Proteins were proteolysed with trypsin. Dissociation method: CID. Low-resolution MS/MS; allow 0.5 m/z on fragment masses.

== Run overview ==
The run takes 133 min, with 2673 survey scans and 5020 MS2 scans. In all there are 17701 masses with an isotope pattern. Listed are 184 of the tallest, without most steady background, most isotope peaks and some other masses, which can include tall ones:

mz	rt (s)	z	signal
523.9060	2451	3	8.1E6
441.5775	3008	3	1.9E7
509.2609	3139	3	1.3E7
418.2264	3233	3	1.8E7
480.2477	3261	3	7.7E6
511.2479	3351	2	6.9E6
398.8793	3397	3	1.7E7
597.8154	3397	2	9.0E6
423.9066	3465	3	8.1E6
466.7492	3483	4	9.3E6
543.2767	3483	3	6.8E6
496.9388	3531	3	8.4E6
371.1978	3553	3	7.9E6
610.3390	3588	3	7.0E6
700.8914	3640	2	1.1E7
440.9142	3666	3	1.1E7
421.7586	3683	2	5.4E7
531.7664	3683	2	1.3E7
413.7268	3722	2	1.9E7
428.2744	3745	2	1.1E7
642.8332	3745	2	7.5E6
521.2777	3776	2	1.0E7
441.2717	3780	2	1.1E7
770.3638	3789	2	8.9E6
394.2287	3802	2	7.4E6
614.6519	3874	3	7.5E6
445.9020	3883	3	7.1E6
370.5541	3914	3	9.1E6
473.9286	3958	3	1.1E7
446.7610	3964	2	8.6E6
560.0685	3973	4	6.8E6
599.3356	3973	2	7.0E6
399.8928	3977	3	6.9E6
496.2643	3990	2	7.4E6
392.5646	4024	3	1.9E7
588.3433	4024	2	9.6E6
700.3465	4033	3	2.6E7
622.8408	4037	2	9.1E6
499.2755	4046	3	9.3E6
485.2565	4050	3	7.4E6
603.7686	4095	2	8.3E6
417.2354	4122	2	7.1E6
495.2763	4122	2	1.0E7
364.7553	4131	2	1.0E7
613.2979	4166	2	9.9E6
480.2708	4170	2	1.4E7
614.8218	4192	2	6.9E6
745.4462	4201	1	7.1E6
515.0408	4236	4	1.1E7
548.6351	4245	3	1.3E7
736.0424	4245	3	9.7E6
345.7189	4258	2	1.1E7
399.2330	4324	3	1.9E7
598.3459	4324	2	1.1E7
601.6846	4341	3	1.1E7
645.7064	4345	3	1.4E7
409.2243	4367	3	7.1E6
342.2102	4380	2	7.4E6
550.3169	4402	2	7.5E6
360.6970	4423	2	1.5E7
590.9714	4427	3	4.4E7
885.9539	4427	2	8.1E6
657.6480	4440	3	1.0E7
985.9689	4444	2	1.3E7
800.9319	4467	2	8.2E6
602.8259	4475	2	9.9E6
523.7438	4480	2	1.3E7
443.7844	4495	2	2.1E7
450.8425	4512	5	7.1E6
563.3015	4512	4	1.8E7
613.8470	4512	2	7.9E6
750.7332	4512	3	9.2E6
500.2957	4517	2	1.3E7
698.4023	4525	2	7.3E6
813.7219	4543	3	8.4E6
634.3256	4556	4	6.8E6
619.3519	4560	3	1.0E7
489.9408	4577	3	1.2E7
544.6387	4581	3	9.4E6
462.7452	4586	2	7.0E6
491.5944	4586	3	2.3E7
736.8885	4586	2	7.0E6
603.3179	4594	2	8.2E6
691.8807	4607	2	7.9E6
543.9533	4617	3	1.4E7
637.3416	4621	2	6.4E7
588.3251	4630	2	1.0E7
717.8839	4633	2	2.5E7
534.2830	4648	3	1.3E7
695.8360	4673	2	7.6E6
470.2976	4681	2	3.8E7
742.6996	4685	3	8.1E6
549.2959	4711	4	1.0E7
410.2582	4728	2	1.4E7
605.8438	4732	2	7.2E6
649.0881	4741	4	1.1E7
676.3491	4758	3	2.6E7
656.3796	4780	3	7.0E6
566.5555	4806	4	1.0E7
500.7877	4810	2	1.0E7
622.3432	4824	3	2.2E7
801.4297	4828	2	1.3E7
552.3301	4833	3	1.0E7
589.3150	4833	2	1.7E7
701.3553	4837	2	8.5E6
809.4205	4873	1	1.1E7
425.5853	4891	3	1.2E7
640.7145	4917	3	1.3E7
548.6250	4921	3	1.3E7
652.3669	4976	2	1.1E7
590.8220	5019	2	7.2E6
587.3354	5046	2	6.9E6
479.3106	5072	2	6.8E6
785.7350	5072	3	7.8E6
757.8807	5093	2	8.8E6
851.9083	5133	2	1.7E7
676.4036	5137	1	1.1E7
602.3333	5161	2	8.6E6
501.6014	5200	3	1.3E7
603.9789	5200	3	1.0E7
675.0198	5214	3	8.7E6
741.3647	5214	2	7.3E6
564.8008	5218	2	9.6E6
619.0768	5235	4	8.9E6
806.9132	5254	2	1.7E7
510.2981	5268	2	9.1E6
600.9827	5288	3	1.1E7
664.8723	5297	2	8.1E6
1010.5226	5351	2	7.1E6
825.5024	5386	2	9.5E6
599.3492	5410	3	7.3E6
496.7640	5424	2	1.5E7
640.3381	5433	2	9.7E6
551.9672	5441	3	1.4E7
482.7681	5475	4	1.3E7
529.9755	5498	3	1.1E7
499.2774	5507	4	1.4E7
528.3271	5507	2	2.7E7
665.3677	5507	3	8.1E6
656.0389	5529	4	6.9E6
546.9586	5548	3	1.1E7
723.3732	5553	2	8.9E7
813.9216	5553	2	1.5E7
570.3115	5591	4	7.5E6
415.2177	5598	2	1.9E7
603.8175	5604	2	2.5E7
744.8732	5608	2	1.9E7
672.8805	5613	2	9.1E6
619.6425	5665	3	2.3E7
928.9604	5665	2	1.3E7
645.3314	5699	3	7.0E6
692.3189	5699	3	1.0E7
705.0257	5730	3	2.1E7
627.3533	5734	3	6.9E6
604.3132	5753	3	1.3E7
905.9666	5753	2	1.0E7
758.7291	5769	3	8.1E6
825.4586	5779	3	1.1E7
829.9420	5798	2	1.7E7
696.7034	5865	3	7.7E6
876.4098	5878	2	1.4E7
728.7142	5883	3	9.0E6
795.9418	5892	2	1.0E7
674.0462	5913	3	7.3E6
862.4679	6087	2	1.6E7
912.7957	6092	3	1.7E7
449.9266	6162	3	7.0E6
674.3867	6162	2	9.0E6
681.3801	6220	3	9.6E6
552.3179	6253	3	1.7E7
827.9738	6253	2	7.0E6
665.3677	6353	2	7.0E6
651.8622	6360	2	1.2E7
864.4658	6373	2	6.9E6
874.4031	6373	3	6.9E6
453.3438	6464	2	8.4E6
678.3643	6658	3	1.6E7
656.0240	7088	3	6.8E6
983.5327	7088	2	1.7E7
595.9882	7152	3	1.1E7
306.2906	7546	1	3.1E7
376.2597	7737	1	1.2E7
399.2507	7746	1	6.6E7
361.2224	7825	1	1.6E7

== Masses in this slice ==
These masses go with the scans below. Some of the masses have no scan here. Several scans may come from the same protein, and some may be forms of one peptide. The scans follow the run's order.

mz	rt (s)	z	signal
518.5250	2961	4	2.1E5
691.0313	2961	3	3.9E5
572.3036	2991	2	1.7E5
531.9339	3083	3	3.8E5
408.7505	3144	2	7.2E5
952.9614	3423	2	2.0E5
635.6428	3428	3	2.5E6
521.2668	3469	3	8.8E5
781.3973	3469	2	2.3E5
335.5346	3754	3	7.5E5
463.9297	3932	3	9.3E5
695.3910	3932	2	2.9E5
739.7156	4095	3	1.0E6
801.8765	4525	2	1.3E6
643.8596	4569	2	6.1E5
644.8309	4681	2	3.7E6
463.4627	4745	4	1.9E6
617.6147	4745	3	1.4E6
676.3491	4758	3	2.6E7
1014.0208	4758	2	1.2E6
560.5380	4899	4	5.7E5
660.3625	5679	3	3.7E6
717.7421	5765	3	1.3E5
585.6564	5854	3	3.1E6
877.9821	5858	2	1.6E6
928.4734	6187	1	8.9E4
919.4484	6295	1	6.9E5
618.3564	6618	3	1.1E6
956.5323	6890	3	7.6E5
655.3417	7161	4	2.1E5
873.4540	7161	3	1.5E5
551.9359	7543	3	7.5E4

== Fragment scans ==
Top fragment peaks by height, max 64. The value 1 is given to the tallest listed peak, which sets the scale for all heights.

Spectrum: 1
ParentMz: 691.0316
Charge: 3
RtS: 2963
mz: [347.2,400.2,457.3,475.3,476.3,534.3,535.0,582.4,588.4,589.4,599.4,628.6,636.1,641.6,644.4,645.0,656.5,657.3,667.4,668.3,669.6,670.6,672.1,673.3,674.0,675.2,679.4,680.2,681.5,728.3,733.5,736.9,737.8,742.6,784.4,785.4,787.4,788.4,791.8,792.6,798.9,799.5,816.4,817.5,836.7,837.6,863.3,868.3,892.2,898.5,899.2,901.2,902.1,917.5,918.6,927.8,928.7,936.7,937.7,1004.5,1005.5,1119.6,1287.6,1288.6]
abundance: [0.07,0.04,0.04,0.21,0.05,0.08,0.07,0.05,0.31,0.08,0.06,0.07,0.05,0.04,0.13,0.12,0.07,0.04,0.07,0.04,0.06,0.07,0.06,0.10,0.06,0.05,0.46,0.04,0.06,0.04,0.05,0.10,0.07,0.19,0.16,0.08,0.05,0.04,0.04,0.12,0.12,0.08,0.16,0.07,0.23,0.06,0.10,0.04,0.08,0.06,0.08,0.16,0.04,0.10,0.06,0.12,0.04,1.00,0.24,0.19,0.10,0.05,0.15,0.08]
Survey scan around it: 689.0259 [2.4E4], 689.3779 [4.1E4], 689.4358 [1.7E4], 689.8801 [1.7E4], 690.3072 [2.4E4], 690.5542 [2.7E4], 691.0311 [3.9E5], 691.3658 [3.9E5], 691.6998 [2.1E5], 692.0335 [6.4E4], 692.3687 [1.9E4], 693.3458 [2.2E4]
Best candidate: AKAEAQGKPADSTEVLQATR
Conf.: 0.99
Competing matches: nothing close
Fragment annotation:
m/z 936.7: y18^2
m/z 588.4: y5
m/z 836.7: y16^2
m/z 475.3: y4
m/z 1004.5: y9
m/z 742.6: b15^2
m/z 901.2: y17^2
m/z 784.4: b8
m/z 816.4: y7
m/z 1287.6: y12
m/z 644.4: y12^2
m/z 798.9: b16^2
m/z 1005.5: y9 13C
m/z 863.3: b17^2
m/z 736.9: y14^2
m/z 917.5: y8
m/z 534.3: b11^2 or y15^3
m/z 589.4: y5 13C
m/z 1288.6: y12 13C
m/z 785.4: b8 13C
m/z 656.5: b7
m/z 347.2: y3
m/z 817.5: y7 13C
m/z 918.6: y8 13C
m/z 898.5: b18^2
m/z 599.4: b6
m/z 1119.6: y10
m/z 476.3: y4 13C
m/z 582.4: b6-NH3
m/z 457.3: y4-H2O
m/z 400.2: b4
m/z 657.3: b7 13C

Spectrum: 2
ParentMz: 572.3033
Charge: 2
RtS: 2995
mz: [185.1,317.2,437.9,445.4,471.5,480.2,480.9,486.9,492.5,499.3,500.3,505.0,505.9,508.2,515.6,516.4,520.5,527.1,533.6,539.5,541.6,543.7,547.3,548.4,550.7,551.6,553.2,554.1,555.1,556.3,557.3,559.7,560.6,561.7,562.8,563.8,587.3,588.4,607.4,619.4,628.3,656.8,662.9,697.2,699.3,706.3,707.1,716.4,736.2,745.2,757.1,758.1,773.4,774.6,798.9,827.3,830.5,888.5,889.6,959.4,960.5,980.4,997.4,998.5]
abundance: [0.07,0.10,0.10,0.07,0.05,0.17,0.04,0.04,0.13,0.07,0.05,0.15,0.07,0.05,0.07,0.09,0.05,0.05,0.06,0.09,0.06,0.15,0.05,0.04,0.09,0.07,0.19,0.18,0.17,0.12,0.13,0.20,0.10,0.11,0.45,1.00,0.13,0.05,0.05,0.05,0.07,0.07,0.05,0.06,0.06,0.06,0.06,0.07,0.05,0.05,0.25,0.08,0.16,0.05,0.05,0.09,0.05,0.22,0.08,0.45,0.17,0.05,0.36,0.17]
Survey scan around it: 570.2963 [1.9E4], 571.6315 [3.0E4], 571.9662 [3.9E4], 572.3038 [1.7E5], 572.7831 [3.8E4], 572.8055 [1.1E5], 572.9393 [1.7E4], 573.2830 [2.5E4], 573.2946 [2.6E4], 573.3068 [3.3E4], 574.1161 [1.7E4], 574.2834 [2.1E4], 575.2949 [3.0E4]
Best candidate: AIADGEAAQGIK
Conf.: 0.99
Competing matches: nothing close
Fragment annotation:
m/z 959.4: y10
m/z 997.4: b11
m/z 888.5: y9
m/z 960.5: y10 13C
m/z 998.5: b11 13C
m/z 480.2: y10^2
m/z 773.4: y8
m/z 557.3: b6
m/z 587.3: y6
m/z 317.2: y3
m/z 516.4: y5
m/z 827.3: b9
m/z 889.6: y9 13C
m/z 499.3: y5-NH3
m/z 716.4: y7
m/z 185.1: b2
m/z 445.4: y4
m/z 628.3: b7
m/z 980.4: b11-NH3
m/z 588.4: y6 13C
m/z 774.6: y8 13C

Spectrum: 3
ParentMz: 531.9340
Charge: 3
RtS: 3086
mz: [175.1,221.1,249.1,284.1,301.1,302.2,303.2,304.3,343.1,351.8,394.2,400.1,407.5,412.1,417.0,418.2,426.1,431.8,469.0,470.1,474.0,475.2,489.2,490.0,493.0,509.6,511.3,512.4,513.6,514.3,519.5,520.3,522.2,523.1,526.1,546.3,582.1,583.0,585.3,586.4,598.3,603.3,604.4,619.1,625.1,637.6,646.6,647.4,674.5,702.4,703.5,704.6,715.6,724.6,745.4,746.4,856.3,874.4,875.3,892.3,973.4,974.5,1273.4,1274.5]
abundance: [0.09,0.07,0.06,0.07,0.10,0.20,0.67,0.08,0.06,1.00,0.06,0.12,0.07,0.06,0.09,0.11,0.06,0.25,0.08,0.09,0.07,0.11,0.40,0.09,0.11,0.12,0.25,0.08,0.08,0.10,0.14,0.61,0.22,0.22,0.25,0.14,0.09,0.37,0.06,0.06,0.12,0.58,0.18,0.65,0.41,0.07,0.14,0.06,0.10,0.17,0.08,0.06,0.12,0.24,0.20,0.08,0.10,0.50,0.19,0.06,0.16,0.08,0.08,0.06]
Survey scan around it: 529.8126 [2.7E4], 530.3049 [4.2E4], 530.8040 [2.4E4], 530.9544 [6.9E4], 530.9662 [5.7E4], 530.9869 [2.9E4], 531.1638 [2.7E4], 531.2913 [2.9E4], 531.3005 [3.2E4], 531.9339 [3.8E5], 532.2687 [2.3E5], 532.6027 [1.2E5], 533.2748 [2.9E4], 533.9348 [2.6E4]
Best candidate: EGDKVSFEVGQDRK
Conf.: 0.99
Competing matches: nothing close
Fragment annotation:
m/z 351.8: y6^2
m/z 303.2: y2
m/z 603.3: y5
m/z 874.4: b8-H2O
m/z 489.2: y13^3
m/z 583.0: y10^2
m/z 526.1: prec-H2O^3
m/z 431.8: y11^3
m/z 511.3: b5-H2O
m/z 724.6: b13^2
m/z 302.2: y5^2 or b3
m/z 745.4: b7-H2O
m/z 875.3: b8-H2O 13C
m/z 604.4: y5 13C
m/z 702.4: y6
m/z 646.6: b12^2
m/z 546.3: y4
m/z 598.3: b6-H2O
m/z 715.6: b13-H2O^2
m/z 418.2: y3
m/z 470.1: y12^3
m/z 746.4: b7-H2O 13C
m/z 703.5: y6 13C
m/z 512.4: b5-H2O 13C
m/z 284.1: b3-H2O
m/z 412.1: b4-H2O
m/z 586.4: y5-NH3
m/z 892.3: b8
m/z 585.3: y5-H2O

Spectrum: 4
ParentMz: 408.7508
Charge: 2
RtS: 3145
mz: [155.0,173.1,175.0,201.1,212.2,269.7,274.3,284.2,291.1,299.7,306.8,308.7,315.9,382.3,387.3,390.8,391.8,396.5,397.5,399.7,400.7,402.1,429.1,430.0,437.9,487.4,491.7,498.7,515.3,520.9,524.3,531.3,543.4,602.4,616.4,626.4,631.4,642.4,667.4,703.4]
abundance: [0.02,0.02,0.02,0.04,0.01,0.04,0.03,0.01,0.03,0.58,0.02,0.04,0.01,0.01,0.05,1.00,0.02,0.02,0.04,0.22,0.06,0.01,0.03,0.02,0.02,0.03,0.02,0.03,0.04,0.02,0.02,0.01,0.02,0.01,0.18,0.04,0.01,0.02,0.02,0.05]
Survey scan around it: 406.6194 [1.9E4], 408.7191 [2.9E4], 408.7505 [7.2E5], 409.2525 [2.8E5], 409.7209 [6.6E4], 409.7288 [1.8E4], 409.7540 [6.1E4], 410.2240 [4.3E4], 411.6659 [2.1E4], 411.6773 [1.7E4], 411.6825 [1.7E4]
Best candidate: LSTQVIR
Conf.: 0.80
Competing matches: none of these (0.20)
Fragment annotation:
m/z 299.7: y5-H2O^2
m/z 399.7: prec-H2O^2
m/z 616.4: y5
m/z 703.4: y6
m/z 387.3: y3
m/z 308.7: y5^2
m/z 515.3: y4
m/z 201.1: b2
m/z 274.3: a3
m/z 175.0: y1

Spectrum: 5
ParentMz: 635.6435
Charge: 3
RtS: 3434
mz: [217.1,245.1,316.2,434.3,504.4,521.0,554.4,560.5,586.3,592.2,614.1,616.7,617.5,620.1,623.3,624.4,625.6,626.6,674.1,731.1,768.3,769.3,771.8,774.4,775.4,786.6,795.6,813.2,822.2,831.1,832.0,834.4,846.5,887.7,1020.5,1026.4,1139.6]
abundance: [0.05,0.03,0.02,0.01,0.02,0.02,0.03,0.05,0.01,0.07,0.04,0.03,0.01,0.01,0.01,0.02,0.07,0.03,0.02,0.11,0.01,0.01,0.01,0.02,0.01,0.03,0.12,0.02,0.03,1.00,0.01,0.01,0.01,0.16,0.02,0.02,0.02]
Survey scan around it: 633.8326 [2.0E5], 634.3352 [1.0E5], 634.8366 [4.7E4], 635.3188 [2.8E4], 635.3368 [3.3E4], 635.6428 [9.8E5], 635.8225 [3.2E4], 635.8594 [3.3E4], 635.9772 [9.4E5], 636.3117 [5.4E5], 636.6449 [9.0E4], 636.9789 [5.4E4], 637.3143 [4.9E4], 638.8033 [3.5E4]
Best candidate: MLAENNLSADQVDGSGKR
Conf.: 0.99
Competing matches: nothing close
Fragment annotation:
m/z 831.1: y16^2
m/z 887.7: y17^2
m/z 795.6: y15^2
m/z 731.1: y14^2
m/z 592.2: y17^3
m/z 560.5: y11^2
m/z 217.1: a2
m/z 616.7: y12^2
m/z 245.1: b2
m/z 554.4: y16^3
m/z 674.1: y13^2

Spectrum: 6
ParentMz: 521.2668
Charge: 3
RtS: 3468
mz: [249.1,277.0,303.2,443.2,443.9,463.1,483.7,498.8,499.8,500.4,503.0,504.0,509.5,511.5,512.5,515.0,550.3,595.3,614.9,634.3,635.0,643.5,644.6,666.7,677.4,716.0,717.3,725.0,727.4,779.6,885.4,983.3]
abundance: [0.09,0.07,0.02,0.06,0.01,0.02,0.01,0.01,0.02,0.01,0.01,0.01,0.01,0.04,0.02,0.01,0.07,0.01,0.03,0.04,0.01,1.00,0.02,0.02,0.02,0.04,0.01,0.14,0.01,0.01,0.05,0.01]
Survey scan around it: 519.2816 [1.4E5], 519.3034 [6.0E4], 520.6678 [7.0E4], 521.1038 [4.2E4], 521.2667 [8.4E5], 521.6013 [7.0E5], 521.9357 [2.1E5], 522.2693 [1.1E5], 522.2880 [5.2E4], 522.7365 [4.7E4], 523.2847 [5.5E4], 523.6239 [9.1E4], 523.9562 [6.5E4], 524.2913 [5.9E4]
Best candidate: IYGETIPAPSDDKR
Conf.: 0.99
Competing matches: nothing close
Fragment annotation:
m/z 643.5: y12^2
m/z 725.0: y13^2
m/z 249.1: a2
m/z 277.0: b2
m/z 550.3: y10^2
m/z 443.2: y8^2
m/z 885.4: y8
m/z 634.3: y12-H2O^2
m/z 716.0: y13-H2O^2
m/z 614.9: y11^2
m/z 499.8: y9^2

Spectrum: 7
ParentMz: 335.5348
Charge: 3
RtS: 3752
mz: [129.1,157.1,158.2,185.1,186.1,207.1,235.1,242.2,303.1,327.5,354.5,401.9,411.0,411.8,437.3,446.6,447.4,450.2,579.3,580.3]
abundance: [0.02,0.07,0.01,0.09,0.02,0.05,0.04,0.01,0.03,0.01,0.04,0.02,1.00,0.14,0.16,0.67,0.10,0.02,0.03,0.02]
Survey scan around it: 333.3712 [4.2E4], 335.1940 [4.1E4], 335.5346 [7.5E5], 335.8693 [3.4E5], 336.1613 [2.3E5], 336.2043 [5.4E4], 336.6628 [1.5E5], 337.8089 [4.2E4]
Best candidate: IALKEFGAR
Conf.: 0.99
Competing matches: nothing close
Fragment annotation:
m/z 411.0: y7^2
m/z 446.6: y8^2
m/z 437.3: y8-H2O^2
m/z 185.1: b2
m/z 354.5: y6^2
m/z 579.3: y5
m/z 303.1: y3
m/z 401.9: y7-H2O^2
m/z 450.2: y4

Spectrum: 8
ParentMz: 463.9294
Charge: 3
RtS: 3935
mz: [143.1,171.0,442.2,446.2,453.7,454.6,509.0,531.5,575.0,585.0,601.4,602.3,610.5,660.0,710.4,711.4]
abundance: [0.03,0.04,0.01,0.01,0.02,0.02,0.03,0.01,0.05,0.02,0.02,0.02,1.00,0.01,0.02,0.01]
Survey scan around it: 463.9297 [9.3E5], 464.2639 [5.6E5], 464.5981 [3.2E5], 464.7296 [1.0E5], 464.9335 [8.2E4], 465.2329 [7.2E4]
Best candidate: AVASAVFGDPTKVK
Conf.: 0.90
Competing matches: nothing close
Fragment annotation:
m/z 610.5: y12^2
m/z 575.0: y11^2
m/z 171.0: b2
m/z 509.0: b11^2
m/z 143.1: a2
m/z 601.4: y12-H2O^2

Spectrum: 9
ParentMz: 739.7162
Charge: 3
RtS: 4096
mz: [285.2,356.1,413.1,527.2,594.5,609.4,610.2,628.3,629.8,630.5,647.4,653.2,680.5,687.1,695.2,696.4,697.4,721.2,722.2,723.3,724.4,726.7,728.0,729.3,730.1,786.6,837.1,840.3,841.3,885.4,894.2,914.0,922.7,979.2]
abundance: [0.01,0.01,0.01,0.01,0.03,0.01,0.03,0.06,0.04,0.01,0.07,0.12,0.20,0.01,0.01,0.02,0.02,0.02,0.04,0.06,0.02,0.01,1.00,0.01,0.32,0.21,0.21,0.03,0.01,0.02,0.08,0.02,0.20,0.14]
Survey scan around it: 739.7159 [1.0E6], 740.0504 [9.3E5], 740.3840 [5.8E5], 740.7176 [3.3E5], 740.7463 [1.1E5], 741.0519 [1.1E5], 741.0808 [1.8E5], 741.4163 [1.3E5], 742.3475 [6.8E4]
Best candidate: EMLGNTLVTAQTGEAGKQVNR
Conf.: 0.90
Competing matches: nothing close
Fragment annotation:
m/z 730.1: y14^2
m/z 837.1: y16^2
m/z 786.6: y15^2
m/z 680.5: y13^2
m/z 922.7: y18^2
m/z 979.2: y19^2
m/z 653.2: y19^3
m/z 894.2: y17^2
m/z 723.3: b14^2
m/z 628.3: b6-H2O
m/z 629.8: y12^2
m/z 840.3: b8-H2O
m/z 594.5: y11^2
m/z 841.3: b8-H2O 13C

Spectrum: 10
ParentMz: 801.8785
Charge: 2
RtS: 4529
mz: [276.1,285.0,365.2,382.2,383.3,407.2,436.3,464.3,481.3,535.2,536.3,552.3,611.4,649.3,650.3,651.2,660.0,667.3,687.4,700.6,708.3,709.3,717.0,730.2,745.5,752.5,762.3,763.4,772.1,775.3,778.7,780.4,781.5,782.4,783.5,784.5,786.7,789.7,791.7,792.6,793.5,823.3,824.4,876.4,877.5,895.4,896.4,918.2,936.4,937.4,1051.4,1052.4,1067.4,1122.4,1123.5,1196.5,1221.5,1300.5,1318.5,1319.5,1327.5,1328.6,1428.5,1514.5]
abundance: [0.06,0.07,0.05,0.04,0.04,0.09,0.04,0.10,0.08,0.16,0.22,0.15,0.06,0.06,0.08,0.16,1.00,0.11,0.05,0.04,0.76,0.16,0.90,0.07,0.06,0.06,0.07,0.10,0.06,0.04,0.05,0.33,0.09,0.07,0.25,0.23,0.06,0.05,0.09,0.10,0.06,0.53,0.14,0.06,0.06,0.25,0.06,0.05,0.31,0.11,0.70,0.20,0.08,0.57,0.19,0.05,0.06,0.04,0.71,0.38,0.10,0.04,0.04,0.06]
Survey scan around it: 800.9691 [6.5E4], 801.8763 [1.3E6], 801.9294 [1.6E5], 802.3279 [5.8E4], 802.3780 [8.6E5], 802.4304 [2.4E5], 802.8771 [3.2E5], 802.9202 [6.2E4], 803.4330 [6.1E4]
Best candidate: VANPVADLDGDEMTR
Conf.: 0.99
Competing matches: nothing close
Fragment annotation:
m/z 660.0: y12^2
m/z 717.0: y13^2
m/z 708.3: y6
m/z 1318.5: y12
m/z 1051.4: y9
m/z 1122.4: y10
m/z 823.3: y7
m/z 1319.5: y12 13C
m/z 780.4: b8
m/z 936.4: y8
m/z 895.4: b9
m/z 536.3: y4
m/z 1052.4: y9 13C
m/z 1123.5: y10 13C
m/z 709.3: y6 13C
m/z 535.2: b6-NH3
m/z 651.2: y5
m/z 552.3: b6
m/z 824.4: y7 13C
m/z 667.3: b7
m/z 937.4: y8 13C
m/z 464.3: b5-NH3
m/z 792.6: prec-H2O^2
m/z 763.4: b8-NH3
m/z 1327.5: b13
m/z 407.2: y3
m/z 781.5: b8 13C
m/z 650.3: b7-NH3
m/z 481.3: b5
m/z 1067.4: b11
m/z 285.0: b3
m/z 762.3: b8-H2O
m/z 611.4: y11^2
m/z 896.4: b9 13C
m/z 276.1: y2
m/z 1221.5: y11
m/z 649.3: b7-H2O
m/z 1196.5: b12
m/z 365.2: b4-NH3
m/z 1300.5: y12-H2O
m/z 382.2: b4
m/z 1428.5: b14
m/z 1328.6: b13 13C

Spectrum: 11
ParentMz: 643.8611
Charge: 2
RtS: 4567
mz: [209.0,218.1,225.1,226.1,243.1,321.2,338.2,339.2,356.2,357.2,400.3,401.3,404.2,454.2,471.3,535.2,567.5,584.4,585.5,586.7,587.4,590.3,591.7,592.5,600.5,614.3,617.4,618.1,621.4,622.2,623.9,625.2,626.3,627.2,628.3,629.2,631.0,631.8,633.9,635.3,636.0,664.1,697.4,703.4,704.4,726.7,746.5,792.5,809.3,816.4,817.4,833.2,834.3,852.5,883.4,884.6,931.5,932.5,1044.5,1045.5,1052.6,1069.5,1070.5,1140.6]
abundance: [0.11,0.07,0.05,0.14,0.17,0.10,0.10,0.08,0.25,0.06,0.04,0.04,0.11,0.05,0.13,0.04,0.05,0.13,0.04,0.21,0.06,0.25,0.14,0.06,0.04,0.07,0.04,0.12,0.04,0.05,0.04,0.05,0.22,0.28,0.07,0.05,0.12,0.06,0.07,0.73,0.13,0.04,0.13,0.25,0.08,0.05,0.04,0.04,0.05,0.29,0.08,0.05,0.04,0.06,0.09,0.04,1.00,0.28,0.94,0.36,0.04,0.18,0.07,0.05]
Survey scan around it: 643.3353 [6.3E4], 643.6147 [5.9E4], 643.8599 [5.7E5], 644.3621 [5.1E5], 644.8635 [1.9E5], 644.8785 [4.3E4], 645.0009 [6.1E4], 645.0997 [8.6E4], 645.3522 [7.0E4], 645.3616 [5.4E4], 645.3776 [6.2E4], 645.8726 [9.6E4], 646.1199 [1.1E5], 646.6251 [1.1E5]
Best candidate: NKIDIIWGEAK
Conf.: 0.99
Competing matches: nothing close
Fragment annotation:
m/z 931.5: y8
m/z 1044.5: y9
m/z 635.3: prec-H2O^2
m/z 1045.5: y9 13C
m/z 816.4: y7
m/z 932.5: y8 13C
m/z 703.4: y6
m/z 356.2: b3
m/z 590.3: y5
m/z 1069.5: b9
m/z 243.1: b2
m/z 226.1: b2-NH3
m/z 697.4: b6
m/z 584.4: b5
m/z 471.3: b4
m/z 404.2: y4
m/z 338.2: b3-H2O
m/z 883.4: b7
m/z 817.4: y7 13C
m/z 704.4: y6 13C
m/z 218.1: y2
m/z 1070.5: b9 13C
m/z 357.2: b3 13C
m/z 454.2: b4-NH3
m/z 225.1: b2-H2O
m/z 1140.6: b10
m/z 585.5: b5 13C
m/z 1052.6: b9-NH3
m/z 884.6: b7 13C

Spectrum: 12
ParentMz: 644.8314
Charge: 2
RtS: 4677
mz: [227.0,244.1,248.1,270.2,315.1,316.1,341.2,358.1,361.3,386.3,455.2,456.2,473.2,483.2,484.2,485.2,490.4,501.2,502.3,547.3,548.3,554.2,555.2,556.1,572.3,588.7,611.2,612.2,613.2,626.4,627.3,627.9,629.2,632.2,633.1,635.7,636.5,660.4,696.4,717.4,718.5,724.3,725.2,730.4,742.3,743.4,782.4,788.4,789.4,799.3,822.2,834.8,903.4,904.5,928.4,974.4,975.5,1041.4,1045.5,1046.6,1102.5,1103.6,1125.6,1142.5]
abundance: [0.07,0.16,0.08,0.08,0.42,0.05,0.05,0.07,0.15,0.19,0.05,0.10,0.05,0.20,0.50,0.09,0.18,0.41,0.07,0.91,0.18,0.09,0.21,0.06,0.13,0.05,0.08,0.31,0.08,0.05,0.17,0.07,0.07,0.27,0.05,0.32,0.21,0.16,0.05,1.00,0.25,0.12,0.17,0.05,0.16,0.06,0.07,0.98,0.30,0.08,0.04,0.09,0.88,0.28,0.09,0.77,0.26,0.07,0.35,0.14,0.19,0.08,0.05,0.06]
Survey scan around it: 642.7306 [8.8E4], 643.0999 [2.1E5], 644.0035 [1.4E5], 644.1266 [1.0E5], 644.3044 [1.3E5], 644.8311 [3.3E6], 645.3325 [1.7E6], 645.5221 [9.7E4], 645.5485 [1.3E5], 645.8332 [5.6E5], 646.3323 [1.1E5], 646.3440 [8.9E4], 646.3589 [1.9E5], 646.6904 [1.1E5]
Best candidate: WGAADAGIGELTK
Conf.: 0.99
Competing matches: nothing close
Fragment annotation:
m/z 717.4: y7
m/z 788.4: y8
m/z 547.3: y5
m/z 903.4: y9
m/z 974.4: y10
m/z 315.1: b3
m/z 501.2: b5
m/z 1045.5: y11
m/z 635.7: prec-H2O^2
m/z 789.4: y8 13C
m/z 904.5: y9 13C
m/z 975.5: y10 13C
m/z 718.5: y7 13C
m/z 483.2: b5-H2O
m/z 1102.5: y12
m/z 386.3: b4
m/z 548.3: y5 13C
m/z 490.4: y4
m/z 244.1: b2
m/z 742.3: b8
m/z 660.4: y6
m/z 361.3: y3
m/z 1046.6: y11 13C
m/z 572.3: b6
m/z 724.3: b8-H2O
m/z 554.2: b6-H2O
m/z 928.4: b10
m/z 1103.6: y12 13C
m/z 611.2: b7-H2O
m/z 248.1: y2
m/z 799.3: b9
m/z 358.1: a4
m/z 629.2: b7
m/z 1041.4: b11
m/z 502.3: b5 13C
m/z 743.4: b8 13C
m/z 1142.5: b12

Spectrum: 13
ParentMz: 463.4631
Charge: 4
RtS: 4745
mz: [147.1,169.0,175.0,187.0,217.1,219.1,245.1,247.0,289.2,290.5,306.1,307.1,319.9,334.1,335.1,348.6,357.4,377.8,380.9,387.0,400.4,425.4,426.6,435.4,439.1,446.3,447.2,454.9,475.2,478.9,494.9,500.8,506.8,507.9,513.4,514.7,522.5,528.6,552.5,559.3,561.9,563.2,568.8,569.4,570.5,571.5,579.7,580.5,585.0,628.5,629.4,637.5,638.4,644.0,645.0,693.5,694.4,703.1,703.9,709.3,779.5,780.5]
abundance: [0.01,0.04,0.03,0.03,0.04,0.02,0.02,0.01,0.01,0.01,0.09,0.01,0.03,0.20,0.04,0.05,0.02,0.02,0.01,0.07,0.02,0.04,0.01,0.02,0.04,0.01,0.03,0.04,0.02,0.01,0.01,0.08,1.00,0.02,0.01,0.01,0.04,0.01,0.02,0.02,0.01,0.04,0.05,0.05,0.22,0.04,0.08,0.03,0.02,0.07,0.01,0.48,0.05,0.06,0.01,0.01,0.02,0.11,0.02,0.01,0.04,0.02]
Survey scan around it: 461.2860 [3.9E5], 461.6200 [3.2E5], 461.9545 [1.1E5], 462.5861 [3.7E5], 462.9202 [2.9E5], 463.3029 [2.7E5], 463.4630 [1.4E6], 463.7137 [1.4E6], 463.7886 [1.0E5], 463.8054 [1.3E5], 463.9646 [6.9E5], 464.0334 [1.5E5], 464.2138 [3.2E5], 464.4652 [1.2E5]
Best candidate: FWLMDDSSHTGVHYR
Conf.: 0.99
Competing matches: nothing close
Fragment annotation:
m/z 506.8: y13^3
m/z 637.5: y11^2
m/z 334.1: b2
m/z 703.1: y12^2
m/z 306.1: a2
m/z 579.7: y10^2
m/z 522.5: y9^2
m/z 175.0: y1
m/z 447.2: b3

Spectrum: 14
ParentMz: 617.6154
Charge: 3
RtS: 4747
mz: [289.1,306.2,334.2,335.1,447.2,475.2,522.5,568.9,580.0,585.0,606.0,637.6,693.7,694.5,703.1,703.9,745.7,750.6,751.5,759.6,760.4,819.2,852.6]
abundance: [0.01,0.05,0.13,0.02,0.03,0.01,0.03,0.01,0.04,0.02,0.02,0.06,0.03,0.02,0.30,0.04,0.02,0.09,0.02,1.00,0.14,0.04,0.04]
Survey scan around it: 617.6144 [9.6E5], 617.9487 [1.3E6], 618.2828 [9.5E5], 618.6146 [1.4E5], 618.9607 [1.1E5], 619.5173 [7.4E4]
Same neutral mass as scan 13, in a different charge state and at about the same time. Shared peaks include scan 13's b2, b3, y9^2, y10^2, y11^2 and y12^2.
Best candidate: FWLMDDSSHTGVHYR
Conf.: 0.99
Competing matches: nothing close
Fragment annotation:
m/z 759.6: y13^2
m/z 703.1: y12^2
m/z 334.2: b2
m/z 750.6: y13-H2O^2
m/z 637.6: y11^2
m/z 306.2: a2
m/z 580.0: y10^2
m/z 852.6: y14^2
m/z 447.2: b3
m/z 693.7: y12-H2O^2
m/z 522.5: y9^2
m/z 475.2: y3

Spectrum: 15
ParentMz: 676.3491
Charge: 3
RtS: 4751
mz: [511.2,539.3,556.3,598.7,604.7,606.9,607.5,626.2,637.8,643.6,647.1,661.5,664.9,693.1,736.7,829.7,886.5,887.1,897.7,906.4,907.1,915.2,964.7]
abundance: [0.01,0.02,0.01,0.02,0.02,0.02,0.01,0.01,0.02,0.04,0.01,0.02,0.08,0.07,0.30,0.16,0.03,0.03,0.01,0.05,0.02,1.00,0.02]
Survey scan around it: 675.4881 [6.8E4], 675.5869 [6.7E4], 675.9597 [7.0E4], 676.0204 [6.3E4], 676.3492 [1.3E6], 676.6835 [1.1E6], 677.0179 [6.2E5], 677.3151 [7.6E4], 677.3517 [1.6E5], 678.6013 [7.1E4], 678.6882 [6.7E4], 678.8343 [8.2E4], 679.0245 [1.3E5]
Best candidate: VVGNWSGDATLAEVERAPR
Conf.: 0.90
Competing matches: nothing close
Fragment annotation:
m/z 915.2: y17^2
m/z 736.7: y14^2
m/z 829.7: y15^2
m/z 693.1: y13^2
m/z 539.3: b5-NH3

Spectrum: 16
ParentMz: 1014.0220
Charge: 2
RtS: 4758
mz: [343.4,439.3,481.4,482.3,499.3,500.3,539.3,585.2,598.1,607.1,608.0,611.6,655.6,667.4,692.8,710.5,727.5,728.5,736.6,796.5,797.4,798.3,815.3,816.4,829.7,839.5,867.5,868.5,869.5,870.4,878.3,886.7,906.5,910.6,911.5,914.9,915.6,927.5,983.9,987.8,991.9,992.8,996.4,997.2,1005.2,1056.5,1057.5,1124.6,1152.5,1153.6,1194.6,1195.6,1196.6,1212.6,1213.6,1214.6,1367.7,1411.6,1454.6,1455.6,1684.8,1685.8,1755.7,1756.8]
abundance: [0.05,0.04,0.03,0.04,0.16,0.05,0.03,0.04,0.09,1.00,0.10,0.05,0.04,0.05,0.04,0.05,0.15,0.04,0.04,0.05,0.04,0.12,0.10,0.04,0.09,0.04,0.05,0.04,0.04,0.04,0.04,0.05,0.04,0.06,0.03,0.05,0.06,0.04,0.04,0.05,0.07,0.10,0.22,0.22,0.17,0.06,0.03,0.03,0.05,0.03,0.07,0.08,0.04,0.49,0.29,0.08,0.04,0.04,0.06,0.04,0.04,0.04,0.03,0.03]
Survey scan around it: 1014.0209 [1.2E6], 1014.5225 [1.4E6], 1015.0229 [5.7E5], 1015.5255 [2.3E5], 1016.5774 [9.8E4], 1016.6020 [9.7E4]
Same neutral mass as scan 15, at another charge and at about the same time. Recurring here: scan 15's y13^2, y14^2, y15^2 and y17^2.
Best candidate: VVGNWSGDATLAEVERAPR
Conf.: 0.99
Competing matches: nothing close
Fragment annotation:
m/z 607.1: y11^2
m/z 1212.6: y11
m/z 1213.6: y11 13C
m/z 1005.2: prec-H2O^2
m/z 499.3: y4
m/z 727.5: y6
m/z 798.3: b8-NH3
m/z 815.3: b8
m/z 598.1: y11-H2O^2
m/z 829.7: y15^2
m/z 1195.6: y11-NH3
m/z 1194.6: y11-H2O
m/z 910.6: y8-NH3
m/z 710.5: y6-NH3
m/z 343.4: y3
m/z 500.3: y4 13C
m/z 914.9: y17^2
m/z 482.3: y4-NH3
m/z 728.5: y6 13C
m/z 1196.6: y11-NH3 13C
m/z 1367.7: y13-NH3
m/z 1684.8: b16
m/z 816.4: b8 13C
m/z 1685.8: b16 13C
m/z 736.6: y14^2
m/z 927.5: y8
m/z 692.8: y13^2
m/z 839.5: y7-NH3
m/z 1756.8: b17 13C
m/z 1755.7: b17
m/z 481.4: y4-H2O
m/z 1124.6: y10-NH3
m/z 911.5: y8-NH3 13C
m/z 539.3: b5-NH3

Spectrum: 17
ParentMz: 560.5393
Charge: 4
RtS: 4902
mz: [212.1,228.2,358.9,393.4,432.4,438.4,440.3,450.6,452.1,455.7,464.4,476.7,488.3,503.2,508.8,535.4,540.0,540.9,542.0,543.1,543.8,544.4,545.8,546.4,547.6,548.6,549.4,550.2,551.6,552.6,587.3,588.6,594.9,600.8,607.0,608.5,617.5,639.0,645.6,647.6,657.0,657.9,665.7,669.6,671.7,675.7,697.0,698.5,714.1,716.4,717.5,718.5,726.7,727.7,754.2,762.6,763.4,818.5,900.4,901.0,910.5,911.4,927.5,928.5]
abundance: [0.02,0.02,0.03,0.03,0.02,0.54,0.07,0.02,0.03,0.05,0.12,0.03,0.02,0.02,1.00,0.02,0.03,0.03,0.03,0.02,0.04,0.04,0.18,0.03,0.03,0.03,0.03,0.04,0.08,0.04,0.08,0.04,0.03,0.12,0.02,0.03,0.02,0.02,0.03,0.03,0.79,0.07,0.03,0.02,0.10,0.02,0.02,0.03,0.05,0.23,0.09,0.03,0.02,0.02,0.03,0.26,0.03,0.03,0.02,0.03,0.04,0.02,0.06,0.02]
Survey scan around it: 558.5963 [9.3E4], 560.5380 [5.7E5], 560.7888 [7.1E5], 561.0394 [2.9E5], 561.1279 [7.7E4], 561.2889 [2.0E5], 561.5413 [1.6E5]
Best candidate: VKIVFEPNPEGDEFKFESK
Conf.: 0.99
Competing matches: nothing close
Fragment annotation:
m/z 508.8: y13^3
m/z 657.0: y11^2
m/z 438.4: y11^3
m/z 762.6: y13^2
m/z 716.4: b6
m/z 545.8: y14-H2O^3
m/z 464.4: b8^2
m/z 600.8: y15^3
m/z 671.7: y17^3
m/z 717.5: b6 13C
m/z 587.3: b5
m/z 551.6: y14^3
m/z 440.3: b4
m/z 927.5: b8
m/z 543.8: y9^2
m/z 900.4: y15^2
m/z 928.5: b8 13C
m/z 228.2: b2

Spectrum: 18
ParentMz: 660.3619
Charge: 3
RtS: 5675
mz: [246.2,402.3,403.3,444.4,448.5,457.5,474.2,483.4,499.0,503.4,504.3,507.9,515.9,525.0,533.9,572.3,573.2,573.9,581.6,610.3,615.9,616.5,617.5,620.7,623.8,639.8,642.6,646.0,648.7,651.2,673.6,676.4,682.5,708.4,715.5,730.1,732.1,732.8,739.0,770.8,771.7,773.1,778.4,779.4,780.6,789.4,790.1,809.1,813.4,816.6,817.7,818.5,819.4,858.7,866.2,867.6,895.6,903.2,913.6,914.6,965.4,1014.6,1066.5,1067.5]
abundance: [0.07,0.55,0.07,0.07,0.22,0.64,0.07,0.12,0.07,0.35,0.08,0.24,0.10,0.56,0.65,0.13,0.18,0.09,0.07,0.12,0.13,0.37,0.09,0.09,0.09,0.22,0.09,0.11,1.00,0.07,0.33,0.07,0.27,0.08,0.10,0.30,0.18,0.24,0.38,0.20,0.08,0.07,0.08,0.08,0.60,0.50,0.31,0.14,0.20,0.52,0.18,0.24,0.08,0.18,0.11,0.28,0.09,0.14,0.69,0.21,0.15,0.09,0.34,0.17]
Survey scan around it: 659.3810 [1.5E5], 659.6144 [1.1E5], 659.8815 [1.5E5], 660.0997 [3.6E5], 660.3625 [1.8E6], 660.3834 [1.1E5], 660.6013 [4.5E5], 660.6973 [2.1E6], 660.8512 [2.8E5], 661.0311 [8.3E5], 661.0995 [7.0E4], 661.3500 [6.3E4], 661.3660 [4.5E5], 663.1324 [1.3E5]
Best candidate: RIDGAGTFFTPTVLTGVAR
Conf.: 0.99
Competing matches: nothing close
Fragment annotation:
m/z 913.6: y9
m/z 533.9: b10^2
m/z 457.5: y9^2
m/z 780.6: b15-H2O^2
m/z 525.0: b10-H2O^2
m/z 402.3: y4
m/z 816.6: y8
m/z 789.4: b15^2
m/z 739.0: b14^2
m/z 616.5: y6
m/z 503.4: y5
m/z 1066.5: b10
m/z 673.6: b13-H2O^2
m/z 730.1: b14-H2O^2
m/z 867.6: b17^2
m/z 682.5: b13^2
m/z 507.9: y10^2
m/z 818.5: b8
m/z 448.5: y9-H2O^2
m/z 914.6: y9 13C
m/z 858.7: b17-H2O^2
m/z 817.7: y8 13C
m/z 1067.5: b10 13C
m/z 965.4: b9
m/z 809.1: b16-H2O^2
m/z 903.2: b18^2 or y18-H2O^2
m/z 483.4: b9^2
m/z 646.0: y12-H2O^2
m/z 715.5: y7
m/z 1014.6: y10
m/z 895.6: y9-H2O
m/z 617.5: y6 13C
m/z 819.4: b8 13C
m/z 504.3: y5 13C
m/z 403.3: y4 13C
m/z 499.0: y10-H2O^2
m/z 581.6: y11^2
m/z 246.2: y2

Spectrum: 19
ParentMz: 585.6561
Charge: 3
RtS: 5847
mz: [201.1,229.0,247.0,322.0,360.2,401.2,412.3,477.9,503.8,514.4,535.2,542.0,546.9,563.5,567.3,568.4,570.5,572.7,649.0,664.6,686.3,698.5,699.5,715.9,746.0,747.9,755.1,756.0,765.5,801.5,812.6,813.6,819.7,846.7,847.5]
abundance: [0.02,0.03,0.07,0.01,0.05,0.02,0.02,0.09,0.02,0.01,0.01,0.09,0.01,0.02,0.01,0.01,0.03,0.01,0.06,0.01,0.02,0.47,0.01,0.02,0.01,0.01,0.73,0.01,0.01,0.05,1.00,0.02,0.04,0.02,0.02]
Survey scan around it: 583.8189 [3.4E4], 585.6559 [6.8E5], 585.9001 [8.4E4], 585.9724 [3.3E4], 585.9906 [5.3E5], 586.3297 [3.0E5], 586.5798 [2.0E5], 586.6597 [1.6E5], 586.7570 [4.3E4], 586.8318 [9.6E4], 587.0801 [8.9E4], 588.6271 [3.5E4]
Best candidate: VKESLEDPERLVLDL
Conf.: 0.99
Competing matches: nothing close
Fragment annotation:
m/z 812.6: b14^2
m/z 755.1: b13^2
m/z 698.5: b12^2
m/z 542.0: b14^3
m/z 477.9: y8^2
m/z 247.0: y2
m/z 649.0: b11^2
m/z 360.2: y3
m/z 801.5: b7
m/z 229.0: y2-H2O

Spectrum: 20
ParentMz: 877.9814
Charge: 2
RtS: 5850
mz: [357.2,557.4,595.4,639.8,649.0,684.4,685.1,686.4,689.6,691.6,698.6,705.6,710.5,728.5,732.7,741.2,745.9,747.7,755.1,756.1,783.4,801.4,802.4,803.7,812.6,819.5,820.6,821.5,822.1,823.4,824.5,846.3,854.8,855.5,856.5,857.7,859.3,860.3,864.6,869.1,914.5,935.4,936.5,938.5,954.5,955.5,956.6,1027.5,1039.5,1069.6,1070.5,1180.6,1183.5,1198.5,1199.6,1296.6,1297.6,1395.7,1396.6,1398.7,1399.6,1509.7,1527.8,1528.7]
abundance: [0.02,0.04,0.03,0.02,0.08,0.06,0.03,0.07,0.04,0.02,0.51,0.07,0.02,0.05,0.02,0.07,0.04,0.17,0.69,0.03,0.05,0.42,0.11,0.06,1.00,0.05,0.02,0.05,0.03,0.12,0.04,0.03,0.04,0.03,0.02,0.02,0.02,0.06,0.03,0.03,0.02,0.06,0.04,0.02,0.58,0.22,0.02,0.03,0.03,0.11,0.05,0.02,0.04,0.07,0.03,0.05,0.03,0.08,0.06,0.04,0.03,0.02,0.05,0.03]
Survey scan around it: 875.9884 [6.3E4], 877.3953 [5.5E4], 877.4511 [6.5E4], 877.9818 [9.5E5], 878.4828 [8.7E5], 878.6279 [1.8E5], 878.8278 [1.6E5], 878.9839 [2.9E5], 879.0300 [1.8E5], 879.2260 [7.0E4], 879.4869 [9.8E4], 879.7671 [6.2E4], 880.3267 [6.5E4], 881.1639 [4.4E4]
Same neutral mass as scan 19, in a different charge state and at about the same time. The peaks in common include that scan's b7, b12^2, b13^2 and b14^2.
Best candidate: VKESLEDPERLVLDL
Conf.: 0.99
Competing matches: nothing close
Fragment annotation:
m/z 812.6: b14^2
m/z 755.1: b13^2
m/z 954.5: y8
m/z 698.6: b12^2
m/z 801.4: b7
m/z 955.5: y8 13C
m/z 1069.6: y9
m/z 802.4: b7 13C
m/z 1395.7: b12
m/z 1198.5: y10
m/z 686.4: b6
m/z 1396.6: b12 13C
m/z 728.5: y6
m/z 1296.6: b11
m/z 1527.8: y13
m/z 1070.5: y9 13C
m/z 783.4: b7-H2O
m/z 1398.7: y12
m/z 1183.5: b10
m/z 557.4: b5
m/z 1297.6: b11 13C
m/z 1399.6: y12 13C
m/z 1199.6: y10 13C
m/z 1528.7: y13 13C
m/z 1027.5: b9
m/z 869.1: prec-H2O^2
m/z 357.2: b3
m/z 1180.6: y10-H2O
m/z 1509.7: y13-H2O
m/z 710.5: y6-H2O

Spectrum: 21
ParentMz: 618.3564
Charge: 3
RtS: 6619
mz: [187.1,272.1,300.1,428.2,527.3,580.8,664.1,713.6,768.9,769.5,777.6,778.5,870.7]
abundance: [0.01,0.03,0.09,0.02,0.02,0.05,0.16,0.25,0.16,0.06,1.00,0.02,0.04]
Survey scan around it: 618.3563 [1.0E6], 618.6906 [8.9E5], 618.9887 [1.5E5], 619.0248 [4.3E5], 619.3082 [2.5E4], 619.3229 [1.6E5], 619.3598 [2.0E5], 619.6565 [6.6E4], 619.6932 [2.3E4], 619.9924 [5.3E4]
Best candidate: VSGLAVVAIDVNGIMPAVK
Conf.: 0.60
Competing matches: none of these (0.40)
Fragment annotation:
m/z 713.6: y14^2
m/z 664.1: y13^2
m/z 768.9: b16^2
m/z 300.1: y3-NH3
m/z 428.2: b5
m/z 187.1: b2

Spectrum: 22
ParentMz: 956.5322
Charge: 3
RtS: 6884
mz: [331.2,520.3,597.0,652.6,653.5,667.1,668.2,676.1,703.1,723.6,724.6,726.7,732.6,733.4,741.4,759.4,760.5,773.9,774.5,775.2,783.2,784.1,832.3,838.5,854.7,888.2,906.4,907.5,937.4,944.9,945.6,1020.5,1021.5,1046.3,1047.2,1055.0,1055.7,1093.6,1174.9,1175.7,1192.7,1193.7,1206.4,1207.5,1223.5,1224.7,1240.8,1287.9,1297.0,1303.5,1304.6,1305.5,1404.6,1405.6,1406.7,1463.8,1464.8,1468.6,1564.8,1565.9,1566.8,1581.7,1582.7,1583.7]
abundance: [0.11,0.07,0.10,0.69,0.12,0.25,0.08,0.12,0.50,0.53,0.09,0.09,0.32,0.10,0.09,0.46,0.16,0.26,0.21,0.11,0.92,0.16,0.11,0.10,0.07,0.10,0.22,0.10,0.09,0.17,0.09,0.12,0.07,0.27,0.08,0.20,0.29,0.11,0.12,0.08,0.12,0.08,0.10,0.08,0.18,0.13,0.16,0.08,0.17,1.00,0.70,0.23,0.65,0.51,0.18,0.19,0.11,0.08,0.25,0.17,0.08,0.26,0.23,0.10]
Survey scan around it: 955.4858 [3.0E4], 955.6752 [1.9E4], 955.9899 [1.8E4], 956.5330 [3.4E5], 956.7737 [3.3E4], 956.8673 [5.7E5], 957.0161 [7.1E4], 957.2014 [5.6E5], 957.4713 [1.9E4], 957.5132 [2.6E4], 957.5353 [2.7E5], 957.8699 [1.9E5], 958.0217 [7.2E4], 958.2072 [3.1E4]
Best candidate: MIVIRQPVGVVGTITPWNFPAAMITR
Conf.: 0.99
Competing matches: nothing close
Fragment annotation:
m/z 1303.5: y11
m/z 783.2: b15^2
m/z 1304.6: y11 13C
m/z 652.6: y11^2
m/z 1404.6: y12
m/z 723.6: b14-H2O^2
m/z 1405.6: y12 13C
m/z 703.1: y12^2
m/z 759.4: y7 or y13^2
m/z 732.6: b14^2
m/z 773.9: b15-H2O^2
m/z 1564.8: b15
m/z 906.4: y8
m/z 1055.0: b19^2 or y20-H2O^2
m/z 1463.8: b14
m/z 1297.0: b24^2
m/z 1565.9: b15 13C
m/z 1020.5: y9
m/z 676.1: b13^2
m/z 1192.7: b11
m/z 1174.9: b22^2
m/z 1464.8: b14 13C
m/z 1093.6: b10
m/z 907.5: y8 13C
m/z 1206.4: y10
m/z 838.5: y15^2 or b7
m/z 597.0: b11^2
m/z 888.2: y16^2
m/z 741.4: b6
m/z 937.4: y17^2 or b8
m/z 1193.7: b11 13C
m/z 1287.9: b24-H2O^2
m/z 1207.5: y10 13C
m/z 1175.7: b11-NH3
m/z 1021.5: y9 13C
m/z 520.3: y4

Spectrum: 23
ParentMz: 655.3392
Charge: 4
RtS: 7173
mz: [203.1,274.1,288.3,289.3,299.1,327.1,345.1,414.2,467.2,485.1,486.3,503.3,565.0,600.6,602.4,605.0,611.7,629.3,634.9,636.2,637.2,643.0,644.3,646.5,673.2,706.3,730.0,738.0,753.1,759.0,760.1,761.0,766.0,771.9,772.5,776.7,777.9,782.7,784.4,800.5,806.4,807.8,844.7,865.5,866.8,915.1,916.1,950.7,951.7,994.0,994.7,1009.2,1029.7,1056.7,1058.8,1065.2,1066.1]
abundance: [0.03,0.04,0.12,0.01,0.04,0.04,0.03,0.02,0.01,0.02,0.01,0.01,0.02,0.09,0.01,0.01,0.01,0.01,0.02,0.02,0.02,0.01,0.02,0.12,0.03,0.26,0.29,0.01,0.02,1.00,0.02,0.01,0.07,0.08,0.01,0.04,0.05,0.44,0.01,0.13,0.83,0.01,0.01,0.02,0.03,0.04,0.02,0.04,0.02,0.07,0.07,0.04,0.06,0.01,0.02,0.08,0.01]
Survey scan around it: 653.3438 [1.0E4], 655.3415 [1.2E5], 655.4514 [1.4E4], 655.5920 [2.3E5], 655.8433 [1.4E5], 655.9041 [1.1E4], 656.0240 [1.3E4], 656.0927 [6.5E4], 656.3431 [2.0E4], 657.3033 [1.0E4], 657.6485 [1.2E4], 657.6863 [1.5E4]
Best candidate: SDAASAVDAVFDVVQAELKNKGDIR
Conf.: 0.99
Competing matches: nothing close
Fragment annotation:
m/z 759.0: y21^3
m/z 806.4: y23^3
m/z 782.7: y22^3
m/z 706.3: y19^3
m/z 800.5: y23-H2O^3 or y23-NH3^3
m/z 288.3: y2
m/z 771.9: b23-H2O^3
m/z 1009.2: y18^2
m/z 274.1: b3
m/z 327.1: b4-H2O
m/z 345.1: b4
m/z 673.2: y18^3
m/z 866.8: y15^2
m/z 203.1: b2
m/z 414.2: b5-H2O

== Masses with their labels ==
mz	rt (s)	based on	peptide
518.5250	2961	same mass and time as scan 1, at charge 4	AKAEAQGKPADSTEVLQATR
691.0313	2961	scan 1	AKAEAQGKPADSTEVLQATR
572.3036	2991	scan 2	AIADGEAAQGIK
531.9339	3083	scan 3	EGDKVSFEVGQDRK
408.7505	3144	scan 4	LSTQVIR (uncertain)
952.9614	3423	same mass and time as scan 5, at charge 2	MLAENNLSADQVDGSGKR
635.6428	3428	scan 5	MLAENNLSADQVDGSGKR
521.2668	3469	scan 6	IYGETIPAPSDDKR
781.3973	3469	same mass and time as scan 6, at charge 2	IYGETIPAPSDDKR
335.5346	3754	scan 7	IALKEFGAR
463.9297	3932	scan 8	AVASAVFGDPTKVK
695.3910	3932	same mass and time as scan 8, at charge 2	AVASAVFGDPTKVK
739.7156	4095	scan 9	EMLGNTLVTAQTGEAGKQVNR
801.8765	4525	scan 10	VANPVADLDGDEMTR
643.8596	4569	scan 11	NKIDIIWGEAK
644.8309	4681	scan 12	WGAADAGIGELTK
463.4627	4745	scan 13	FWLMDDSSHTGVHYR
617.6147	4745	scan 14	FWLMDDSSHTGVHYR
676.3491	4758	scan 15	VVGNWSGDATLAEVERAPR
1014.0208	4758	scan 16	VVGNWSGDATLAEVERAPR
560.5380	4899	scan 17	VKIVFEPNPEGDEFKFESK
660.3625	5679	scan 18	RIDGAGTFFTPTVLTGVAR
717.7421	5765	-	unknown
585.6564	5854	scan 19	VKESLEDPERLVLDL
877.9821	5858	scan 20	VKESLEDPERLVLDL
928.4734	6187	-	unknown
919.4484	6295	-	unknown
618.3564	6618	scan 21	VSGLAVVAIDVNGIMPAVK (uncertain)
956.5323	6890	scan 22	MIVIRQPVGVVGTITPWNFPAAMITR
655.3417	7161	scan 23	SDAASAVDAVFDVVQAELKNKGDIR
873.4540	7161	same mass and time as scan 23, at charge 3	SDAASAVDAVFDVVQAELKNKGDIR
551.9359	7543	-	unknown